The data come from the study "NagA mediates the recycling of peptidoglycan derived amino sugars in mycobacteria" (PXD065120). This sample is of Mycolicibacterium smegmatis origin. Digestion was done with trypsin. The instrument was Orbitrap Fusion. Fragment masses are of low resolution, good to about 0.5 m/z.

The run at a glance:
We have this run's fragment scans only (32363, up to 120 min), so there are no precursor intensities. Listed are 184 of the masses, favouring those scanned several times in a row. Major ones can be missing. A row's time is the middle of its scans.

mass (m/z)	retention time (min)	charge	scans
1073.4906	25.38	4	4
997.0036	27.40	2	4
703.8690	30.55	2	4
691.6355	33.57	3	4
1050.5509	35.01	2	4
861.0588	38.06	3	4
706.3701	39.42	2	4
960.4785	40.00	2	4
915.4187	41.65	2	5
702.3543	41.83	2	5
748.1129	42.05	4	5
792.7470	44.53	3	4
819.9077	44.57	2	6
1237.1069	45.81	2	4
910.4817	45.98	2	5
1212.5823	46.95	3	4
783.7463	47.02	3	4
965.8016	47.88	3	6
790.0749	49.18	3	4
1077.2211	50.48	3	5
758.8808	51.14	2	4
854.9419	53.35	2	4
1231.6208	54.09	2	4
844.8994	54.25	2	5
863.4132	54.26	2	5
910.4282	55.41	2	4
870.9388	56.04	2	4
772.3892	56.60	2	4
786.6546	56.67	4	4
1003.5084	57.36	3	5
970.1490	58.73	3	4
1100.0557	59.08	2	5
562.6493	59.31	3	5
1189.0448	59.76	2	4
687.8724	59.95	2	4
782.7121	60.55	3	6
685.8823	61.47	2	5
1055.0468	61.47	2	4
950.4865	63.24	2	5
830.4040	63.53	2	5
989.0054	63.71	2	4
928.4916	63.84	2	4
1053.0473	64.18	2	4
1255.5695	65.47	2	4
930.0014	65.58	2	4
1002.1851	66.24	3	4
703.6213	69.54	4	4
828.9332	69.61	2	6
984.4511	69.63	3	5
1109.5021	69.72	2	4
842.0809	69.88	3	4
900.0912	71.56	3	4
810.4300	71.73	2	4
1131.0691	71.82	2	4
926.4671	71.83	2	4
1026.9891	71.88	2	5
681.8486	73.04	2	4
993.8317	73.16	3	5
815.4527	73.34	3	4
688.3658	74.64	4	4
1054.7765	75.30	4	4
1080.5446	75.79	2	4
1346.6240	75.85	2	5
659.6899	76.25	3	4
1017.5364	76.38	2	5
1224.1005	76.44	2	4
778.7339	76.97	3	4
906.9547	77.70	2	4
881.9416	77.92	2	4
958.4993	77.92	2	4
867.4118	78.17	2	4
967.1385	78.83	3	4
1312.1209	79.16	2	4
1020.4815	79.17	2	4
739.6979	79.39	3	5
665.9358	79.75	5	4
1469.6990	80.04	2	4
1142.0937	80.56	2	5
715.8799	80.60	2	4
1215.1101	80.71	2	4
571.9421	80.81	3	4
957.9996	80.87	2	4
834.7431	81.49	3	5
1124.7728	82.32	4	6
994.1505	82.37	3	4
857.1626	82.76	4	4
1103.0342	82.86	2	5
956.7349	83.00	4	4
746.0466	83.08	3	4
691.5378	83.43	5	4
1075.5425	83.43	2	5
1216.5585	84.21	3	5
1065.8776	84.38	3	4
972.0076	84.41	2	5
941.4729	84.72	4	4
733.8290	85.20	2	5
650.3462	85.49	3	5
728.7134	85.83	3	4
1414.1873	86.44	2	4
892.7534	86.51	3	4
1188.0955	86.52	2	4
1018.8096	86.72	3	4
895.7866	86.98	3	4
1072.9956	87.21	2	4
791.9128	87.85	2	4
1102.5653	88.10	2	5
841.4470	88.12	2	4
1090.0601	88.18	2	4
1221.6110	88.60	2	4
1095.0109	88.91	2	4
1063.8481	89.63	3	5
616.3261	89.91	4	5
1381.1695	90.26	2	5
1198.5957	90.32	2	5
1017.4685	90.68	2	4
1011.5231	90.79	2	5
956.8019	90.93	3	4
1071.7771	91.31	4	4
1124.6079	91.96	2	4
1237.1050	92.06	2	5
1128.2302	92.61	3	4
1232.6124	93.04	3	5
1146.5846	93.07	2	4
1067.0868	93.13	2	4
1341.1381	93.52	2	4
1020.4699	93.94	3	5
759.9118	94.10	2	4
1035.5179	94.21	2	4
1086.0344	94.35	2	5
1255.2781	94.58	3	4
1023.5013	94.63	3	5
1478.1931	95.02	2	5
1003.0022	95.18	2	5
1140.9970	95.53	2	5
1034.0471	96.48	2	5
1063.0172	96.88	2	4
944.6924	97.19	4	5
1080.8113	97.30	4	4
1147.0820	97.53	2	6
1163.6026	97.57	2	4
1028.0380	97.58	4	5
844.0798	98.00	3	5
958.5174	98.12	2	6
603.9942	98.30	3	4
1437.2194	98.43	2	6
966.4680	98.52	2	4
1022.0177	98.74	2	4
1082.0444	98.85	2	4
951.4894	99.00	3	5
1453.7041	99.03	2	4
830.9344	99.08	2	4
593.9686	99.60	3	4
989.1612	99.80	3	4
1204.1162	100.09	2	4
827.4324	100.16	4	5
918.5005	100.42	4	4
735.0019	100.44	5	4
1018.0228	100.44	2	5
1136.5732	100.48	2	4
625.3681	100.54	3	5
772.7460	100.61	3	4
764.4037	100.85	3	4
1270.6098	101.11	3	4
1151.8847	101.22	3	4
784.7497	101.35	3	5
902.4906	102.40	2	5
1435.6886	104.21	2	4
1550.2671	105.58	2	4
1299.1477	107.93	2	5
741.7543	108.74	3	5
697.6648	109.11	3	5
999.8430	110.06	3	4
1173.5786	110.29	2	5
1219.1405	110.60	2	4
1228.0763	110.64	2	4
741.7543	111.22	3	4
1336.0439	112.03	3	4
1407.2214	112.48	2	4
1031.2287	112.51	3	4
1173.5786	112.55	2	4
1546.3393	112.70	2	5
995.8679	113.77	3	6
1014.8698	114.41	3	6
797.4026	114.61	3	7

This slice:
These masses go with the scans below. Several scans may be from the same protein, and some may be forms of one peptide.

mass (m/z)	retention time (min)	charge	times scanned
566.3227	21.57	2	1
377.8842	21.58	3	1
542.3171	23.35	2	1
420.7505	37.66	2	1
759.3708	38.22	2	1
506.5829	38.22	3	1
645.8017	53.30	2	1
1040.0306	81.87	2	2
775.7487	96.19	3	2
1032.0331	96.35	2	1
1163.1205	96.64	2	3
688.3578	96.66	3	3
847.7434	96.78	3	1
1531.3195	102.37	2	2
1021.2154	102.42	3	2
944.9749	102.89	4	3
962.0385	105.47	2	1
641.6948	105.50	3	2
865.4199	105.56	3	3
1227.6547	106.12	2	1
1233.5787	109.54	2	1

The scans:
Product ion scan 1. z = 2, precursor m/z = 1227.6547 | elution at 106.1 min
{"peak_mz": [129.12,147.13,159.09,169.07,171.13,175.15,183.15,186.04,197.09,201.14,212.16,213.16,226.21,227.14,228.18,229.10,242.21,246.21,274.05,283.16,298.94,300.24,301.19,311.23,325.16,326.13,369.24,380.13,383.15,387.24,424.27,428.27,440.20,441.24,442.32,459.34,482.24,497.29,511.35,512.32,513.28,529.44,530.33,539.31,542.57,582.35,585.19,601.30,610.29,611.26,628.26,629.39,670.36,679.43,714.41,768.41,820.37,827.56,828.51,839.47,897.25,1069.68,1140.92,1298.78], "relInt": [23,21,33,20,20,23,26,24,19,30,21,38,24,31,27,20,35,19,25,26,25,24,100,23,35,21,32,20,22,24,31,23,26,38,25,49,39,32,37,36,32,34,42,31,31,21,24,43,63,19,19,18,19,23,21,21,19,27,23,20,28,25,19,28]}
Peak annotations: 129.12 y(1)-H2O; 147.13 y(1); 159.09 a(2); 169.07 b(2)-H2O; 283.16 y(3)-H2O or b(3)-NH3; 300.24 b(3); 301.19 y(3); 428.27 b(4); 459.34 y(5); 511.35 b(5)-H2O; 529.44 b(5); 530.33 y(6); 601.30 y(7); 610.29 b(6)-H2O; 628.26 b(6); 714.41 y(8); 827.56 y(9)
Top hit: ADIQTVC[Carbamidomethyl]LGQAASAAAVLLAAGTPGK 90%

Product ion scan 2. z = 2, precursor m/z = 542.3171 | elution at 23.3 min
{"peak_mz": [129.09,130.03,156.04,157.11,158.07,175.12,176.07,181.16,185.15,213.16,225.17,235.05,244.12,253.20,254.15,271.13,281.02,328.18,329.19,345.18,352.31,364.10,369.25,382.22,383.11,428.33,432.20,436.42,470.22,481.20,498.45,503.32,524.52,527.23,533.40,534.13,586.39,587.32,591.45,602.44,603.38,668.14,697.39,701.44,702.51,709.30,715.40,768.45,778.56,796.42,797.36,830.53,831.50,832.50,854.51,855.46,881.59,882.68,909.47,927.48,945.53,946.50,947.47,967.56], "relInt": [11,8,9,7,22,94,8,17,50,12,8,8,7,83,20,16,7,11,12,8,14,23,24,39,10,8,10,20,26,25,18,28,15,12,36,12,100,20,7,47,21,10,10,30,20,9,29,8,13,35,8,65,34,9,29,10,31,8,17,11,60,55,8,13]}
Peak annotations: 158.07 y(1)-NH3; 175.12 y(1); 185.15 a(2); 213.16 b(2); 271.13 y(2)-NH3; 352.31 b(3)-NH3; 369.25 b(3); 432.20 y(4); 436.42 y(8)²⁺; 470.22 a(4); 481.20 b(4)-NH3; 533.40 parent-H2O²⁺; 586.39 y(6); 587.32 y(6) M+1; 697.39 y(7)-H2O; 709.30 b(7); 715.40 y(7); 768.45 a(8); 796.42 b(8); 797.36 b(8) M+1; 909.47 b(9); 967.56 y(9)-NH3
Top hit: VIREPGGSIR 99%

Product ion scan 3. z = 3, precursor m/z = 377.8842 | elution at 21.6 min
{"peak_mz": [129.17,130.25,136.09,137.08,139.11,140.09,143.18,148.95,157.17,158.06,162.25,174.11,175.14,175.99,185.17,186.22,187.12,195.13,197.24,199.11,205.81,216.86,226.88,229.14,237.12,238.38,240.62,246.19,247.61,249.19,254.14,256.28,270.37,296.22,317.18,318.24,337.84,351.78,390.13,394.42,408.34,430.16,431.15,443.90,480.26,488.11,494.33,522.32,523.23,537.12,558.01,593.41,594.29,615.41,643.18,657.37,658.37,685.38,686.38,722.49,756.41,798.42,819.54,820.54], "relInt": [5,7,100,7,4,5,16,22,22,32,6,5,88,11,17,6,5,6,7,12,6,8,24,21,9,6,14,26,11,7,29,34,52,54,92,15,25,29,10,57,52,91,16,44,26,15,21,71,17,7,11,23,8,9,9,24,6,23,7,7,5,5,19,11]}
Peak annotations: 129.17 a(1); 136.09 imm Y; 157.17 y(1)-H2O or b(2)²⁺; 158.06 y(1)-NH3; 175.14 y(1); 205.81 b(3)²⁺; 246.19 y(2); 270.37 b(4)²⁺; 296.22 b(2)-NH3 or b(7)³⁺; 317.18 y(3); 351.78 b(5)²⁺; 408.34 b(6)²⁺; 430.16 y(4); 431.15 y(4) M+1; 443.90 b(7)²⁺; 593.41 y(5); 594.29 y(5) M+1; 685.38 b(5)-NH3; 686.38 b(5)-NH3 M+1; 722.49 y(6); 798.42 b(6)-NH3; 819.54 y(7); 820.54 y(7) M+1
Top hit: RRPEYLAAR 99%

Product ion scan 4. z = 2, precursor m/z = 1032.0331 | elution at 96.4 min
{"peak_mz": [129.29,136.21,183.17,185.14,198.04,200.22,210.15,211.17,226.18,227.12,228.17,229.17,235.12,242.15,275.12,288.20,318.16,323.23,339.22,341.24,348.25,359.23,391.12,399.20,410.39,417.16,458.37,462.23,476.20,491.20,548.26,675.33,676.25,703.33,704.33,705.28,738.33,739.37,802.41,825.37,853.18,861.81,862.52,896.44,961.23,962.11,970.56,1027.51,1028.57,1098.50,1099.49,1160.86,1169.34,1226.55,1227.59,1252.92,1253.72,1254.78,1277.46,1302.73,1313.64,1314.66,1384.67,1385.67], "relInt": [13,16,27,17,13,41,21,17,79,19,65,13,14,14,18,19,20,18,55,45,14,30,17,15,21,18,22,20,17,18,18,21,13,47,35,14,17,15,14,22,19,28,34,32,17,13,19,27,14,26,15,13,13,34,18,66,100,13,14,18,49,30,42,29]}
Peak annotations: 136.21 imm Y; 200.22 a(2); 210.15 b(2)-H2O; 228.17 b(2); 323.23 b(3)-H2O; 341.24 b(3); 391.12 y(3); 548.26 b(5)-H2O; 738.33 y(6); 825.37 y(7); 896.44 y(8); 1027.51 y(9); 1028.57 y(9) M+1; 1098.50 y(10); 1099.49 y(10) M+1; 1226.55 y(12); 1227.59 y(12) M+1; 1313.64 y(13); 1314.66 y(13) M+1; 1384.67 y(14); 1385.67 y(14) M+1
Top hit: QVLPQLASGAAMASYALSER 99%

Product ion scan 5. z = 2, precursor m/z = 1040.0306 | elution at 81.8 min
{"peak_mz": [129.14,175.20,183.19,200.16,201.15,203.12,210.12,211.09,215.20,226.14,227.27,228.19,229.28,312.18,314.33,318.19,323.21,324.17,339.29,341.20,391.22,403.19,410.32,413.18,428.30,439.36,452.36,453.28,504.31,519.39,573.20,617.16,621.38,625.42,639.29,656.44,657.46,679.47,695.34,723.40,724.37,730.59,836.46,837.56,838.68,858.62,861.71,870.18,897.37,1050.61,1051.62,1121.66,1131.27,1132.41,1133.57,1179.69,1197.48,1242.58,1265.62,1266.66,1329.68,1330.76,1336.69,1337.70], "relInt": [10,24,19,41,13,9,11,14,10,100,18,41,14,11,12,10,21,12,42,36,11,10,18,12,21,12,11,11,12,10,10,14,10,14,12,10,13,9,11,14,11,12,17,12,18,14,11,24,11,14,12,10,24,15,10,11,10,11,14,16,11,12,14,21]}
Compared with scan 4, this peptide measures about 15.99 Da heavier. Shared peaks include that scan's b(2), b(3) and y(3). Shifted by that mass: that scan's y(12) to 1242.58, y(13) to 1329.68.
Peak annotations: 175.20 y(1); 200.16 a(2); 210.12 b(2)-H2O; 211.09 b(2)-NH3; 228.19 b(2); 323.21 b(3)-H2O; 341.20 b(3); 391.22 y(3); 410.32 a(4); 504.31 y(4); 679.47 b(6); 870.18 y(17)²⁺; 1242.58 y(12); 1329.68 y(13)
Top hit: QVLPQLASGAAM[Oxidation]ASYALSER 90%

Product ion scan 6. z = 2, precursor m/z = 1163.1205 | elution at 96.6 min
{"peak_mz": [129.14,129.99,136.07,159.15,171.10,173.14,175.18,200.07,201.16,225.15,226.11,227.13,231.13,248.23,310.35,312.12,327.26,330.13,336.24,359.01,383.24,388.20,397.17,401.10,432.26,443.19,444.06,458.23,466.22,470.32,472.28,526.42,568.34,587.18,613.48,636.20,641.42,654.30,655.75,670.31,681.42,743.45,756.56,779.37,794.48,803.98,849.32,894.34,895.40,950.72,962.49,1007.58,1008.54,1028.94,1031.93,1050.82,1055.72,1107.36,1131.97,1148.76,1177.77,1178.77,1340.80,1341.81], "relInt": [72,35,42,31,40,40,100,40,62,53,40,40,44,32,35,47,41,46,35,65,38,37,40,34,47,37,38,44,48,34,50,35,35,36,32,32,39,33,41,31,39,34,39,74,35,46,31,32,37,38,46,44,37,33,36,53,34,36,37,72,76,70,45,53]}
Peak annotations: 136.07 imm Y; 175.18 y(1); 227.13 b(2); 310.35 b(3)-H2O; 466.22 y(3); 779.37 y(6); 894.34 y(7); 1007.58 y(8); 1148.76 b(10); 1177.77 y(10); 1178.77 y(10) M+1; 1340.80 y(11)
Top hit: ILTAEEAKEYGIIDTVLQYR 90%

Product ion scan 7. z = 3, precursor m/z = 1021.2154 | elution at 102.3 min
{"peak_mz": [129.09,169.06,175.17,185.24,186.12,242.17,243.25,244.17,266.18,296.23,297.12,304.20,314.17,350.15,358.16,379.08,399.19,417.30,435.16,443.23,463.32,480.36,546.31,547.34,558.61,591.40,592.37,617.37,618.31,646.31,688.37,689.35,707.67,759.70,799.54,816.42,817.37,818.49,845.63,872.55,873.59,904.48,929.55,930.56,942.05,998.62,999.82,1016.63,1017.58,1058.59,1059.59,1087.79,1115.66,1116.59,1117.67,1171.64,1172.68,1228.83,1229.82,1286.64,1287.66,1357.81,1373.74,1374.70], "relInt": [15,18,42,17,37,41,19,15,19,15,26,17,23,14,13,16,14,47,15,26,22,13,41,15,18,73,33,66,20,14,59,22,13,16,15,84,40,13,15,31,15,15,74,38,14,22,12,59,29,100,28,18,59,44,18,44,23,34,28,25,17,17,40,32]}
Peak annotations: 175.17 y(1); 185.24 a(2); 296.23 b(5)²⁺; 304.20 y(2); 399.19 y(3)-H2O; 417.30 y(3); 463.32 b(4); 480.36 b(9)²⁺; 546.31 y(4); 547.34 y(4) M+1; 558.61 b(11)²⁺; 591.40 b(5); 592.37 b(5) M+1; 617.37 y(5); 618.31 y(5) M+1; 688.37 y(6); 689.35 y(6) M+1; 707.67 b(14)²⁺; 816.42 y(7); 817.37 y(7) M+1; 872.55 b(8); 873.59 b(8) M+1; 929.55 y(8); 930.56 y(8) M+1; 998.62 b(10)-H2O; 999.82 b(10)-H2O M+1; 1016.63 b(10); 1017.58 b(10) M+1; 1058.59 y(9); 1059.59 y(9) M+1; 1115.66 b(11); 1116.59 b(11) M+1; 1171.64 y(10); 1172.68 y(10) M+1; 1228.83 b(12); 1229.82 b(12) M+1; 1286.64 y(11); 1287.66 y(11) M+1; 1373.74 y(12); 1374.70 y(12) M+1
Top hit: VLIHQPALSGVIQGQFSDLEIQAAEIER 99%

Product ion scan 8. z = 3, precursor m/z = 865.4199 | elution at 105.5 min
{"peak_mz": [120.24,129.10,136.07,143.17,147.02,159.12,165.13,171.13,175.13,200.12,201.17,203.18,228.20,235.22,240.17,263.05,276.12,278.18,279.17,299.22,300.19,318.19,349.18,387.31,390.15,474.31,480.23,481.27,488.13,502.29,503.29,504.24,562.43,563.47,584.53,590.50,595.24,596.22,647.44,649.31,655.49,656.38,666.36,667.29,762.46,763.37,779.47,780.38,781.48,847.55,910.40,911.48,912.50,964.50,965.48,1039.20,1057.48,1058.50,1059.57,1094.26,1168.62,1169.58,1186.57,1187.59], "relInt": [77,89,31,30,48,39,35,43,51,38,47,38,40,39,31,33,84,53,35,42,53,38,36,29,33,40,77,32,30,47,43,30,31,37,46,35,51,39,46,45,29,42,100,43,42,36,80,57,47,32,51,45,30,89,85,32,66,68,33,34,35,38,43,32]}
Peak annotations: 129.10 y(1)-H2O or b(2)²⁺; 147.02 y(1); 278.18 y(2); 349.18 y(3); 387.31 b(3)-NH3; 480.23 y(4); 481.27 y(4) M+1; 595.24 y(5); 649.31 b(6); 655.49 b(12)²⁺; 666.36 y(6); 667.29 y(6) M+1; 762.46 b(7); 779.47 y(7); 910.40 y(8); 964.50 b(9); 1057.48 y(9); 1169.58 y(21)²⁺
Top hit: KQFGTSISDFQAVQFMLADMAMK 99%

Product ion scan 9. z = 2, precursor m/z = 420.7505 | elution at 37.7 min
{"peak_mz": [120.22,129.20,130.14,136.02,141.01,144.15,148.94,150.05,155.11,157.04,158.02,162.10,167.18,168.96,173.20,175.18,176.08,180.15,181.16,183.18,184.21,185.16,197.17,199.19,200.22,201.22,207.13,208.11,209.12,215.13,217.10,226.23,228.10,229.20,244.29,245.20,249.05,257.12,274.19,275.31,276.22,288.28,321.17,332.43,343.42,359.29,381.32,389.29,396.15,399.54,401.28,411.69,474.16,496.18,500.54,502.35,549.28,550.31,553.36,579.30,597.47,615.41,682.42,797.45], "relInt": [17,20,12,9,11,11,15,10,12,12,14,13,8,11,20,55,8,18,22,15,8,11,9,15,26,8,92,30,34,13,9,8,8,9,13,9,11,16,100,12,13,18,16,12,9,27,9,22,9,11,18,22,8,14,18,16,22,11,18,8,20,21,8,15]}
Peak annotations: 129.20 b(2); 175.18 y(1); 226.23 b(3)-H2O; 244.29 b(3); 288.28 y(2); 401.28 y(3); 500.54 y(4); 553.36 b(6); 597.47 y(5)
Top hit: GADPVLLR 90%; else QPLIDVR 5%
More than one peptide fits the precursor and some of the fragments.

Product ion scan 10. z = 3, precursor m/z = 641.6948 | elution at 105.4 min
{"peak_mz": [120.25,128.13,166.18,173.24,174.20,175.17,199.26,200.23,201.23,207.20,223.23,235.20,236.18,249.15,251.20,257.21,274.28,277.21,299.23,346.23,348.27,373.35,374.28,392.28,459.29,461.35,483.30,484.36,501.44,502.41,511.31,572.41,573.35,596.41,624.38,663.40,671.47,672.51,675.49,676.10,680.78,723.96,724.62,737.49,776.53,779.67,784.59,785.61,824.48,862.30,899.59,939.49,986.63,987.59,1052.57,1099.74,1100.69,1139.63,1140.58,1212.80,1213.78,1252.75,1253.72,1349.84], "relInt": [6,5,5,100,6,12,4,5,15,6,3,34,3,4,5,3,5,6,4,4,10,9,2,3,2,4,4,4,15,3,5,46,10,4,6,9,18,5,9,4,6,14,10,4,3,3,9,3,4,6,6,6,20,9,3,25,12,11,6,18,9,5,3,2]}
Peak annotations: 120.25 imm F; 173.24 a(2); 175.17 y(1); 201.23 b(2); 251.20 y(4)²⁺; 257.21 y(2)-NH3; 274.28 y(2); 348.27 b(3); 373.35 y(3); 374.28 y(3) M+1; 459.29 b(4)-H2O; 501.44 y(4); 502.41 y(4) M+1; 572.41 y(5); 573.35 y(5) M+1; 671.47 y(6); 672.51 y(6) M+1; 675.49 y(12)²⁺; 723.96 y(13)²⁺; 784.59 y(7); 785.61 y(7) M+1; 824.48 b(7); 862.30 y(15)²⁺; 899.59 y(8); 986.63 y(9); 987.59 y(9) M+1; 1099.74 y(10); 1100.69 y(10) M+1; 1139.63 b(10); 1140.58 b(10) M+1; 1212.80 y(11); 1213.78 y(11) M+1; 1252.75 b(11); 1253.72 b(11) M+1; 1349.84 y(12)
Top hit: SIFEPHLLSDLVAQVVR 99%

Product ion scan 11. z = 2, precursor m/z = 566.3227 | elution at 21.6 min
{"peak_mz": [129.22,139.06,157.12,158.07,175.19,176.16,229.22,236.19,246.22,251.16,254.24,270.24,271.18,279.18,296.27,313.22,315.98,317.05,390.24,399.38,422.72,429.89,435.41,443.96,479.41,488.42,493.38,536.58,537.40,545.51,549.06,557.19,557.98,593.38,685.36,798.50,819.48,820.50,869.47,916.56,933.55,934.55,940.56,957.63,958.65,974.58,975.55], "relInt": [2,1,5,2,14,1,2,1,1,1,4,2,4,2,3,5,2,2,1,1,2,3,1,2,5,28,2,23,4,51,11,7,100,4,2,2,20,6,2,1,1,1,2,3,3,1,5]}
Same neutral mass as scan 3, at another charge and at about the same time. The peaks in common include scan 3's b(4)²⁺, b(7)²⁺, y(1), y(2), y(5) and y(7).
Peak annotations: 157.12 y(1)-H2O; 175.19 y(1); 229.22 y(2)-NH3; 246.22 y(2); 270.24 b(4)²⁺; 296.27 b(2)-NH3; 313.22 b(2); 443.96 b(7)²⁺; 488.42 y(8)²⁺; 593.38 y(5); 819.48 y(7); 820.50 y(7) M+1; 975.55 y(8)
Top hit: RRPEYLAAR 99%

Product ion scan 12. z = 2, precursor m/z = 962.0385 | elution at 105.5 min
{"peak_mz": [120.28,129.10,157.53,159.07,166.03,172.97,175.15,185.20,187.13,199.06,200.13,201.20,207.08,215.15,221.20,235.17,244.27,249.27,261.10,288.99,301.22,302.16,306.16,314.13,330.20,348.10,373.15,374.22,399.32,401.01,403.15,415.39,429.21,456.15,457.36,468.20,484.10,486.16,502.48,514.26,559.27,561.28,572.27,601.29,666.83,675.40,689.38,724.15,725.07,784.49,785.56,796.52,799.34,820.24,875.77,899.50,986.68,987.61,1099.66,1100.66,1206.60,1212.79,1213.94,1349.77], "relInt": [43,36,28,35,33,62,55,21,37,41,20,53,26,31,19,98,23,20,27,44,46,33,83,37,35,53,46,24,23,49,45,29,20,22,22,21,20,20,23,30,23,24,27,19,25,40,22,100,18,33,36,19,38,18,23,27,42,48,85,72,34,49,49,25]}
The same neutral mass as scan 10, at another charge and at about the same time. Shared peaks include scan 10's y(7), y(8), y(9), y(10), y(11), y(12), y(12)²⁺ and y(13)²⁺.
Peak annotations: 120.28 imm F; 175.15 y(1); 201.20 b(2); 330.20 b(3)-H2O; 348.10 b(3); 373.15 y(3); 572.27 y(5); 675.40 y(12)²⁺; 724.15 y(13)²⁺; 784.49 y(7); 796.52 a(7); 899.50 y(8); 986.68 y(9); 1099.66 y(10); 1100.66 y(10) M+1; 1212.79 y(11); 1349.77 y(12)
Top hit: SIFEPHLLSDLVAQVVR 99%

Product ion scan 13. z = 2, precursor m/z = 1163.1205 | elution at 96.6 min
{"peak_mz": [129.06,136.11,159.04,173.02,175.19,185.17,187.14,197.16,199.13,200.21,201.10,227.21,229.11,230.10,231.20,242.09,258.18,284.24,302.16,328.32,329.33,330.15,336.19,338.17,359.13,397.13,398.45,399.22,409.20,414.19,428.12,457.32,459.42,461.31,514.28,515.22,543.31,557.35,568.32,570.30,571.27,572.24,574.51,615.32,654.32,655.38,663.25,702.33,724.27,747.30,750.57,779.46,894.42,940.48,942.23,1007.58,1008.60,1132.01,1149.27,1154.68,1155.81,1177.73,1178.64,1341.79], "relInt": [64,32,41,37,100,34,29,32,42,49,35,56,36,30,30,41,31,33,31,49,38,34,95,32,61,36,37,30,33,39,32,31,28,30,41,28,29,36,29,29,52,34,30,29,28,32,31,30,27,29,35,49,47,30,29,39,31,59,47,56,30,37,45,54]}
The same precursor as scan 6 and at about the same time. Shared peaks include that scan's b(2), y(1), y(6), y(7), y(8) and y(10).
Peak annotations: 136.11 imm Y; 175.19 y(1); 199.13 a(2); 227.21 b(2); 328.32 b(3); 338.17 y(2); 779.46 y(6); 894.42 y(7); 1007.58 y(8); 1008.60 y(8) M+1; 1177.73 y(10)
Top hit: ILTAEEAKEYGIIDTVLQYR 90%

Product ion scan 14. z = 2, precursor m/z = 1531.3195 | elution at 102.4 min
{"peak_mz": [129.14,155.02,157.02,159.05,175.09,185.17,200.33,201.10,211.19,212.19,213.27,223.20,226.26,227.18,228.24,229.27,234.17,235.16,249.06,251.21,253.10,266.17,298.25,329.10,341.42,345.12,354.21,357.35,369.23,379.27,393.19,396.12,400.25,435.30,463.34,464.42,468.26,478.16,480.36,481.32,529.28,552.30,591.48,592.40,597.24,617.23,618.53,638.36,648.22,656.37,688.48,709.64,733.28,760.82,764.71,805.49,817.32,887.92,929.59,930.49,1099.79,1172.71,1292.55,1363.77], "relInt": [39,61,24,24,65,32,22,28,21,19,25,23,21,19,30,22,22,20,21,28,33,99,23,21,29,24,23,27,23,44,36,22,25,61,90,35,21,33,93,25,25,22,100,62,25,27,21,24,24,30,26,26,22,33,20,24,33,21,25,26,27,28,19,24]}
The same neutral mass as scan 7, at another charge and at about the same time. Shared peaks include scan 7's b(4), b(5), y(1), y(5) and y(8).
Peak annotations: 157.02 y(1)-H2O; 175.09 y(1); 185.17 a(2); 213.27 b(2); 298.25 a(3); 400.25 y(3)-NH3; 435.30 a(4); 463.34 b(4); 464.42 b(4) M+1; 529.28 y(4)-NH3; 591.48 b(5); 617.23 y(5); 688.48 b(6) or y(6); 929.59 y(8)
Top hit: VLIHQPALSGVIQGQFSDLEIQAAEIER 90%

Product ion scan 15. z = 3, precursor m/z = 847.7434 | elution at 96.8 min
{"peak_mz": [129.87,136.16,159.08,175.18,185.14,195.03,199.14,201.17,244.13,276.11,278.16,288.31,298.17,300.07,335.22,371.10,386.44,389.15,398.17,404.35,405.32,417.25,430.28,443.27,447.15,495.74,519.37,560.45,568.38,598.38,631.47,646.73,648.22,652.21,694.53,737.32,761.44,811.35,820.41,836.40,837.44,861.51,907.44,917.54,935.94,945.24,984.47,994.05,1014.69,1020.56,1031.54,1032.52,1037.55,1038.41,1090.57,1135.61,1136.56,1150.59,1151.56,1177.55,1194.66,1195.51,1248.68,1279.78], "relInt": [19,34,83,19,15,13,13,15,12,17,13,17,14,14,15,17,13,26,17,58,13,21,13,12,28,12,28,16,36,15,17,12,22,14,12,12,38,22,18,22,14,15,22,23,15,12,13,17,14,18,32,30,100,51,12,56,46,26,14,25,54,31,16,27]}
Peak annotations: 159.08 imm W; 175.18 y(1); 288.31 y(2); 417.25 y(3); 443.27 b(5); 519.37 y(8)²⁺; 811.35 y(6); 1020.56 y(8)-NH3; 1037.55 y(8); 1038.41 y(8) M+1; 1150.59 y(9); 1151.56 y(9) M+1
Top hit: AAWGGNPSFDLFQLPEEHQELR 90%

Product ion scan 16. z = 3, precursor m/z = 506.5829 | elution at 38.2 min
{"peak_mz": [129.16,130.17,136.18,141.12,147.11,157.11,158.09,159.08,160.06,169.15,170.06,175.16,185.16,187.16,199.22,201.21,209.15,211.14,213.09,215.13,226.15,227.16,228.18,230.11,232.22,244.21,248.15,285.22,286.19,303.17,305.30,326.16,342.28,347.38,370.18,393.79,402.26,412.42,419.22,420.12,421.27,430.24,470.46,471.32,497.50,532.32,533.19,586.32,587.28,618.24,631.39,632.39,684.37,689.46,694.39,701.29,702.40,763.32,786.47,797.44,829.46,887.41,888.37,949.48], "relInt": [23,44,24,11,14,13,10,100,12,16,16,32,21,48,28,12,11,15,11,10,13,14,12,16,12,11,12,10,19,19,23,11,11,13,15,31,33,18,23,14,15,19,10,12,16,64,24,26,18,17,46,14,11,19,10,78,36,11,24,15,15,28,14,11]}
Peak annotations: 147.11 y(1); 159.08 imm W; 211.14 b(2)-NH3; 248.15 y(2); 305.30 y(3); 342.28 b(7)-H2O²⁺; 419.22 y(4); 471.32 b(5); 532.32 y(5); 533.19 y(5) M+1; 586.32 b(6); 631.39 y(6); 632.39 y(6) M+1; 701.29 b(7); 702.40 b(7) M+1; 887.41 b(8); 888.37 b(8) M+1
Top hit: ARADGDDWVLNGTK 99%

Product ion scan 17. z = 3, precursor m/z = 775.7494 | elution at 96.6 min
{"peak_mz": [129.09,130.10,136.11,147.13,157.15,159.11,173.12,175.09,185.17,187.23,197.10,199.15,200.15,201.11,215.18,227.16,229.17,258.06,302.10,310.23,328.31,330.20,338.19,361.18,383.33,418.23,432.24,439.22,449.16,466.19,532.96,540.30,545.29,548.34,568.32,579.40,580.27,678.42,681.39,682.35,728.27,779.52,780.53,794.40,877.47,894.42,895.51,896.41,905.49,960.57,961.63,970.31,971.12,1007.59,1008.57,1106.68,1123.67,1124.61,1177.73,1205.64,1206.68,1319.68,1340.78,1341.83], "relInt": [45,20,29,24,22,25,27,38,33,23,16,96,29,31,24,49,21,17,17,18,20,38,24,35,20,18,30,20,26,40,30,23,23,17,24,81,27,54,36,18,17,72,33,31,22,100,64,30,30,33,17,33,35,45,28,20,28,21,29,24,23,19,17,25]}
The same neutral mass as scan 6, at another charge and at about the same time. The peaks in common include that scan's b(2), y(1), y(3), y(6), y(7), y(8), y(10) and y(11).
Peak annotations: 136.11 imm Y; 157.15 y(1)-H2O; 175.09 y(1); 199.15 a(2); 227.16 b(2); 310.23 b(3)-H2O; 328.31 b(3); 338.19 y(2); 449.16 y(3)-NH3; 466.19 y(3); 579.40 y(4); 580.27 y(4) M+1; 678.42 y(5); 728.27 b(7); 779.52 y(6); 780.53 y(6) M+1; 877.47 y(7)-NH3; 894.42 y(7); 895.51 y(7) M+1; 1007.59 y(8); 1008.57 y(8) M+1; 1106.68 y(19)²⁺; 1177.73 y(10); 1205.64 b(11); 1340.78 y(11)
Top hit: ILTAEEAKEYGIIDTVLQYR 99%

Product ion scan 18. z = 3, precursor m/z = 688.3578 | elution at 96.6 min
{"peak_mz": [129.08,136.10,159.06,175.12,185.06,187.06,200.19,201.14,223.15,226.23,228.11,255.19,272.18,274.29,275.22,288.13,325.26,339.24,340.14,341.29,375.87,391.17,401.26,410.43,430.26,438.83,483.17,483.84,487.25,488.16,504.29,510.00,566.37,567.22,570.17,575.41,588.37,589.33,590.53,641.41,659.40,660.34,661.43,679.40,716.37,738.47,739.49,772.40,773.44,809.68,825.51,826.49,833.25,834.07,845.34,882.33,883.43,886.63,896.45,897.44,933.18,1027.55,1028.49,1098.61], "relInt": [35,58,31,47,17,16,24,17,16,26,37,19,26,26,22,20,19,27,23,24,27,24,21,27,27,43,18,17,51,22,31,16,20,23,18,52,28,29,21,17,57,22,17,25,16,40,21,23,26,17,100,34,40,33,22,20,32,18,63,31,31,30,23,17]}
The same neutral mass as scan 4, in a different charge state and at about the same time. The peaks in common include scan 4's b(2), b(3), y(3), y(6), y(7), y(8), y(9) and y(10).
Peak annotations: 136.10 imm Y; 175.12 y(1); 200.19 a(2); 228.11 b(2); 341.29 b(3); 391.17 y(3); 483.17 b(10)²⁺; 487.25 y(4)-NH3; 488.16 y(4)-NH3 M+1; 504.29 y(4); 510.00 b(11)-H2O²⁺; 566.37 b(5); 575.41 y(5); 679.40 b(6); 738.47 y(6); 739.49 y(6) M+1; 825.51 y(7); 826.49 y(7) M+1; 896.45 y(8); 897.44 y(8) M+1; 1027.55 y(9); 1028.49 y(9) M+1; 1098.61 y(10)
Top hit: QVLPQLASGAAMASYALSER 99%

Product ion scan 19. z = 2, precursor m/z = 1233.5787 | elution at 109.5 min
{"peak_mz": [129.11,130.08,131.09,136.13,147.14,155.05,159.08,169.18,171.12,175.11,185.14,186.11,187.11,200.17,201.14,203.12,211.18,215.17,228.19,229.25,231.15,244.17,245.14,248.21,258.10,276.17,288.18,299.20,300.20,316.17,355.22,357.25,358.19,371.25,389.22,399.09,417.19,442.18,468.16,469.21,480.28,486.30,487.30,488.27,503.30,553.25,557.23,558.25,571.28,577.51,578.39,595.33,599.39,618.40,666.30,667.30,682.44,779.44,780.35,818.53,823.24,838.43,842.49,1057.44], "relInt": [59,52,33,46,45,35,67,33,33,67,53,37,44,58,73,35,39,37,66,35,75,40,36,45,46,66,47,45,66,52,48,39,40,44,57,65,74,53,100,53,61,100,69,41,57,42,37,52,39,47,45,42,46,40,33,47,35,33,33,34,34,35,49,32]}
Against scan 8, the neutral mass is about 128.10 Da lighter. The peaks in common include scan 8's y(1), y(4), y(5), y(6), y(7) and y(9).
Peak annotations: 129.11 y(1)-H2O; 147.14 y(1); 248.21 a(2); 258.10 b(2)-H2O; 276.17 b(2); 480.28 y(4); 595.33 y(5); 666.30 y(6); 779.44 y(7); 1057.44 y(9)
Top hit: QFGTSISDFQAVQFMLADMAMK 90%

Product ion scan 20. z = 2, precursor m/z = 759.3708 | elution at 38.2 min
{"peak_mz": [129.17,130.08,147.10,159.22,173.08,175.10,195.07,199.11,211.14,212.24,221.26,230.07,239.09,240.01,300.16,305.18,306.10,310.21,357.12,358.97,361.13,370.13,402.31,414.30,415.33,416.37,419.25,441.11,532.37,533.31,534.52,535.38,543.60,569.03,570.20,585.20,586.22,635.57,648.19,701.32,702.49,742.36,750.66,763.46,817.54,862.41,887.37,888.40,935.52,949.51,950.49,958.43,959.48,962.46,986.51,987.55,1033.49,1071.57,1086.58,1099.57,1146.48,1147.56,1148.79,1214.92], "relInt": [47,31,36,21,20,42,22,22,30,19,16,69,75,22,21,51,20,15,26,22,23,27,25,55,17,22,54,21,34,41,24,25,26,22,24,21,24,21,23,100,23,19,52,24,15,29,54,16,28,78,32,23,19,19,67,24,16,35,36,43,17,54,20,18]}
Same neutral mass as scan 16, in a different charge state and at about the same time. Shared peaks include scan 16's b(6), b(7), b(8), y(1), y(3), y(4) and y(5).
Peak annotations: 129.17 y(1)-H2O; 147.10 y(1); 159.22 imm W; 211.14 b(2)-NH3; 305.18 y(3); 402.31 y(4)-NH3; 414.30 b(4); 415.33 b(4) M+1; 419.25 y(4); 532.37 y(5); 586.22 b(6); 701.32 b(7); 702.49 b(7) M+1; 750.66 parent-H2O²⁺; 817.54 y(7); 887.37 b(8); 888.40 b(8) M+1; 958.43 a(9); 986.51 b(9); 987.55 b(9) M+1; 1099.57 b(10)
Top hit: ARADGDDWVLNGTK 99%

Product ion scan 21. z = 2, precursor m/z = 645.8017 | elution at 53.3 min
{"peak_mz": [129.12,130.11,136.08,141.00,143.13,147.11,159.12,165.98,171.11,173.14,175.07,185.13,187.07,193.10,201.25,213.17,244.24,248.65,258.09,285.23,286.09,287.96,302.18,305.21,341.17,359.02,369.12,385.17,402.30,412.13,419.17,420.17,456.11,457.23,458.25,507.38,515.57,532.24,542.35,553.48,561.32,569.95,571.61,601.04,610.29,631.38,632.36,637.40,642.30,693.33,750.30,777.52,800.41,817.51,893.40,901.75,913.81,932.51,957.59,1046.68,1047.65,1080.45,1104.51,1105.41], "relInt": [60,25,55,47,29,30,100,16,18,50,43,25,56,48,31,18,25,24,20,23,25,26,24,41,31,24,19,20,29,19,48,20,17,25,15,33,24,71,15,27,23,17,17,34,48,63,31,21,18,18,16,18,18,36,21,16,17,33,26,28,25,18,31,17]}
Against scan 16, this peptide measures about 227.14 Da lighter. Shared peaks include scan 16's y(1), y(3), y(4), y(5) and y(6). Shifted by that mass: scan 16's b(6) to 359.02 (b(4) here).
Peak annotations: 129.12 y(1)-H2O; 147.11 y(1); 187.07 b(2); 305.21 y(3); 341.17 b(4)-H2O; 359.02 b(4); 419.17 y(4); 456.11 b(5)-H2O; 532.24 y(5); 610.29 y(11)²⁺; 631.38 y(6); 632.36 y(6) M+1; 642.30 b(6)-H2O; 800.41 y(7)-NH3; 817.51 y(7); 932.51 y(8); 1104.51 y(10); 1105.41 y(10) M+1
Top hit: ADGDDWVLNGTK 99%

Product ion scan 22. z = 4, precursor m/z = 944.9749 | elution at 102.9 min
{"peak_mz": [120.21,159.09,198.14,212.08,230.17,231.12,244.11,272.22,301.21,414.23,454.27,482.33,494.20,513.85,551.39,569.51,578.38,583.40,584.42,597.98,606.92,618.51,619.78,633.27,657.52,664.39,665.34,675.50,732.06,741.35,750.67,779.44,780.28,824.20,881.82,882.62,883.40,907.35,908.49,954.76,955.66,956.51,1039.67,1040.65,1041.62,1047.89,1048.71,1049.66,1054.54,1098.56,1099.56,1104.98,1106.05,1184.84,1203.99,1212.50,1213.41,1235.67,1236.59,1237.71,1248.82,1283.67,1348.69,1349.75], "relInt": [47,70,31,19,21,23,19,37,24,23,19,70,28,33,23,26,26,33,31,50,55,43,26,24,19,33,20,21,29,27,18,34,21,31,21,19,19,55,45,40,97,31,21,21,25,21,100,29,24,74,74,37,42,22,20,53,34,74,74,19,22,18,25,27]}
Peak annotations: 120.21 imm F; 159.09 imm W; 212.08 b(4)²⁺; 272.22 y(2); 454.27 b(9)²⁺; 482.33 y(4); 494.20 b(5); 551.39 b(6); 578.38 b(11)²⁺; 583.40 y(5); 606.92 b(12)²⁺; 618.51 y(12)²⁺; 664.39 b(7); 779.44 b(8); 780.28 b(8) M+1; 824.20 y(16)²⁺; 907.35 b(9); 954.76 y(9) or y(18)²⁺; 1041.62 y(10); 1047.89 y(19)²⁺; 1054.54 b(10); 1098.56 y(11); 1104.98 y(20)²⁺; 1212.50 b(12) or y(23)²⁺; 1235.67 y(12); 1283.67 b(13); 1348.69 y(13); 1349.75 y(13) M+1
Top hit: AVDHAGIDQFTGAAGSALWFDANLLHGSGSNITPLPR 99%

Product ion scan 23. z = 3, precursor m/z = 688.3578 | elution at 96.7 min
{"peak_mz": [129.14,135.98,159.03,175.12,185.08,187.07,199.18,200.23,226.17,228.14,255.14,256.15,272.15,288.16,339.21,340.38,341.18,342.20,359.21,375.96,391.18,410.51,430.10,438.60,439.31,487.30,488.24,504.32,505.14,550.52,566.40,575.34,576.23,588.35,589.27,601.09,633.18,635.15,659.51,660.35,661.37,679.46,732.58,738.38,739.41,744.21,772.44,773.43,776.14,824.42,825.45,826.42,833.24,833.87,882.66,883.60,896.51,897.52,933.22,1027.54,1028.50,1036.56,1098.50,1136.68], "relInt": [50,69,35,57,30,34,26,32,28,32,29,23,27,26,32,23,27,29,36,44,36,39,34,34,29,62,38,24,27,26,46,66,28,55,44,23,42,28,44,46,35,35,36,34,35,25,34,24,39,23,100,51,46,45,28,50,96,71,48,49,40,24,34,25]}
The same precursor as scan 18 and at about the same time. Recurring here: scan 18's y(3), y(4), y(5), y(6), y(7), y(8), y(9) and y(10).
Peak annotations: 135.98 imm Y; 175.12 y(1); 200.23 a(2); 228.14 b(2); 288.16 y(5)²⁺; 341.18 b(3); 391.18 y(3); 504.32 y(4); 566.40 b(5); 575.34 y(5); 576.23 y(5) M+1; 679.46 b(6); 738.38 y(6); 825.45 y(7); 826.42 y(7) M+1; 896.51 y(8); 897.52 y(8) M+1; 1027.54 y(9); 1028.50 y(9) M+1; 1036.56 b(11); 1098.50 y(10)
Top hit: QVLPQLASGAAMASYALSER 99%

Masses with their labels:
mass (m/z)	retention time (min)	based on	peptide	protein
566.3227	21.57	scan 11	RRPEYLAAR	Ectoine hydroxylase (I7GAT4)
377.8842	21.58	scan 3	RRPEYLAAR	Ectoine hydroxylase (I7GAT4)
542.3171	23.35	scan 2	VIREPGGSIR	Ectoine hydroxylase (I7GAT4)
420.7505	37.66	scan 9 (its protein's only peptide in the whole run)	GADPVLLR	DNA 3'-5' helicase (I7G5D1) (rests on one peptide)
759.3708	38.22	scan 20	ARADGDDWVLNGTK	Probable acyl-CoA dehydrogenase fadE25 (A0QTF4)
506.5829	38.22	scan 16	ARADGDDWVLNGTK	Probable acyl-CoA dehydrogenase fadE25 (A0QTF4)
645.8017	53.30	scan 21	ADGDDWVLNGTK	Probable acyl-CoA dehydrogenase fadE25 (A0QTF4)
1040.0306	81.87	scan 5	QVLPQLASGAAM[Oxidation]ASYALSER	Probable acyl-CoA dehydrogenase fadE25 (A0QTF4)
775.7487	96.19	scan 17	ILTAEEAKEYGIIDTVLQYR	clpP
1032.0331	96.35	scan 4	QVLPQLASGAAMASYALSER	Probable acyl-CoA dehydrogenase fadE25 (A0QTF4)
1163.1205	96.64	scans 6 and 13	ILTAEEAKEYGIIDTVLQYR	clpP
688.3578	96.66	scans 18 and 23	QVLPQLASGAAMASYALSER	Probable acyl-CoA dehydrogenase fadE25 (A0QTF4)
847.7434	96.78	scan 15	AAWGGNPSFDLFQLPEEHQELR	Probable acyl-CoA dehydrogenase fadE25 (A0QTF4)
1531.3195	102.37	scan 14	VLIHQPALSGVIQGQFSDLEIQAAEIER	clpP
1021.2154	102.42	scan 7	VLIHQPALSGVIQGQFSDLEIQAAEIER	clpP
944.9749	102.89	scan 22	AVDHAGIDQFTGAAGSALWFDANLLHGSGSNITPLPR	Ectoine hydroxylase (I7GAT4)
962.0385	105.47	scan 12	SIFEPHLLSDLVAQVVR	Ectoine hydroxylase (I7GAT4)
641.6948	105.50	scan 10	SIFEPHLLSDLVAQVVR	Ectoine hydroxylase (I7GAT4)
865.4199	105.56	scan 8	KQFGTSISDFQAVQFMLADMAMK	Probable acyl-CoA dehydrogenase fadE25 (A0QTF4)
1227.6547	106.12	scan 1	ADIQTVC[Carbamidomethyl]LGQAASAAAVLLAAGTPGK	clpP
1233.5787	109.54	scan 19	QFGTSISDFQAVQFMLADMAMK	Probable acyl-CoA dehydrogenase fadE25 (A0QTF4)

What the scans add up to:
- Scans 1, 6, 7, 13, 14 and 17: 3 peptides of ATP-dependent Clp protease proteolytic subunit (clpP, I7GDX1). These scans cover residues 102-127, 136-163 and 192-211 of its 218 residues.
- Scans 2, 3, 10, 11, 12 and 22: 4 peptides of Ectoine hydroxylase (MSMEI_3808, I7GAT4). These scans cover residues 93-119, 232-268 and 291-299 of its 305 residues.
- Scans 4, 5, 8, 15, 16, 18, 19, 20, 21 and 23: 6 peptides of Probable acyl-CoA dehydrogenase fadE25 (MSMEG_1821, A0QTF4). These scans cover residues 2-23, 118-137, 150-163 and 278-300 of its 389 residues.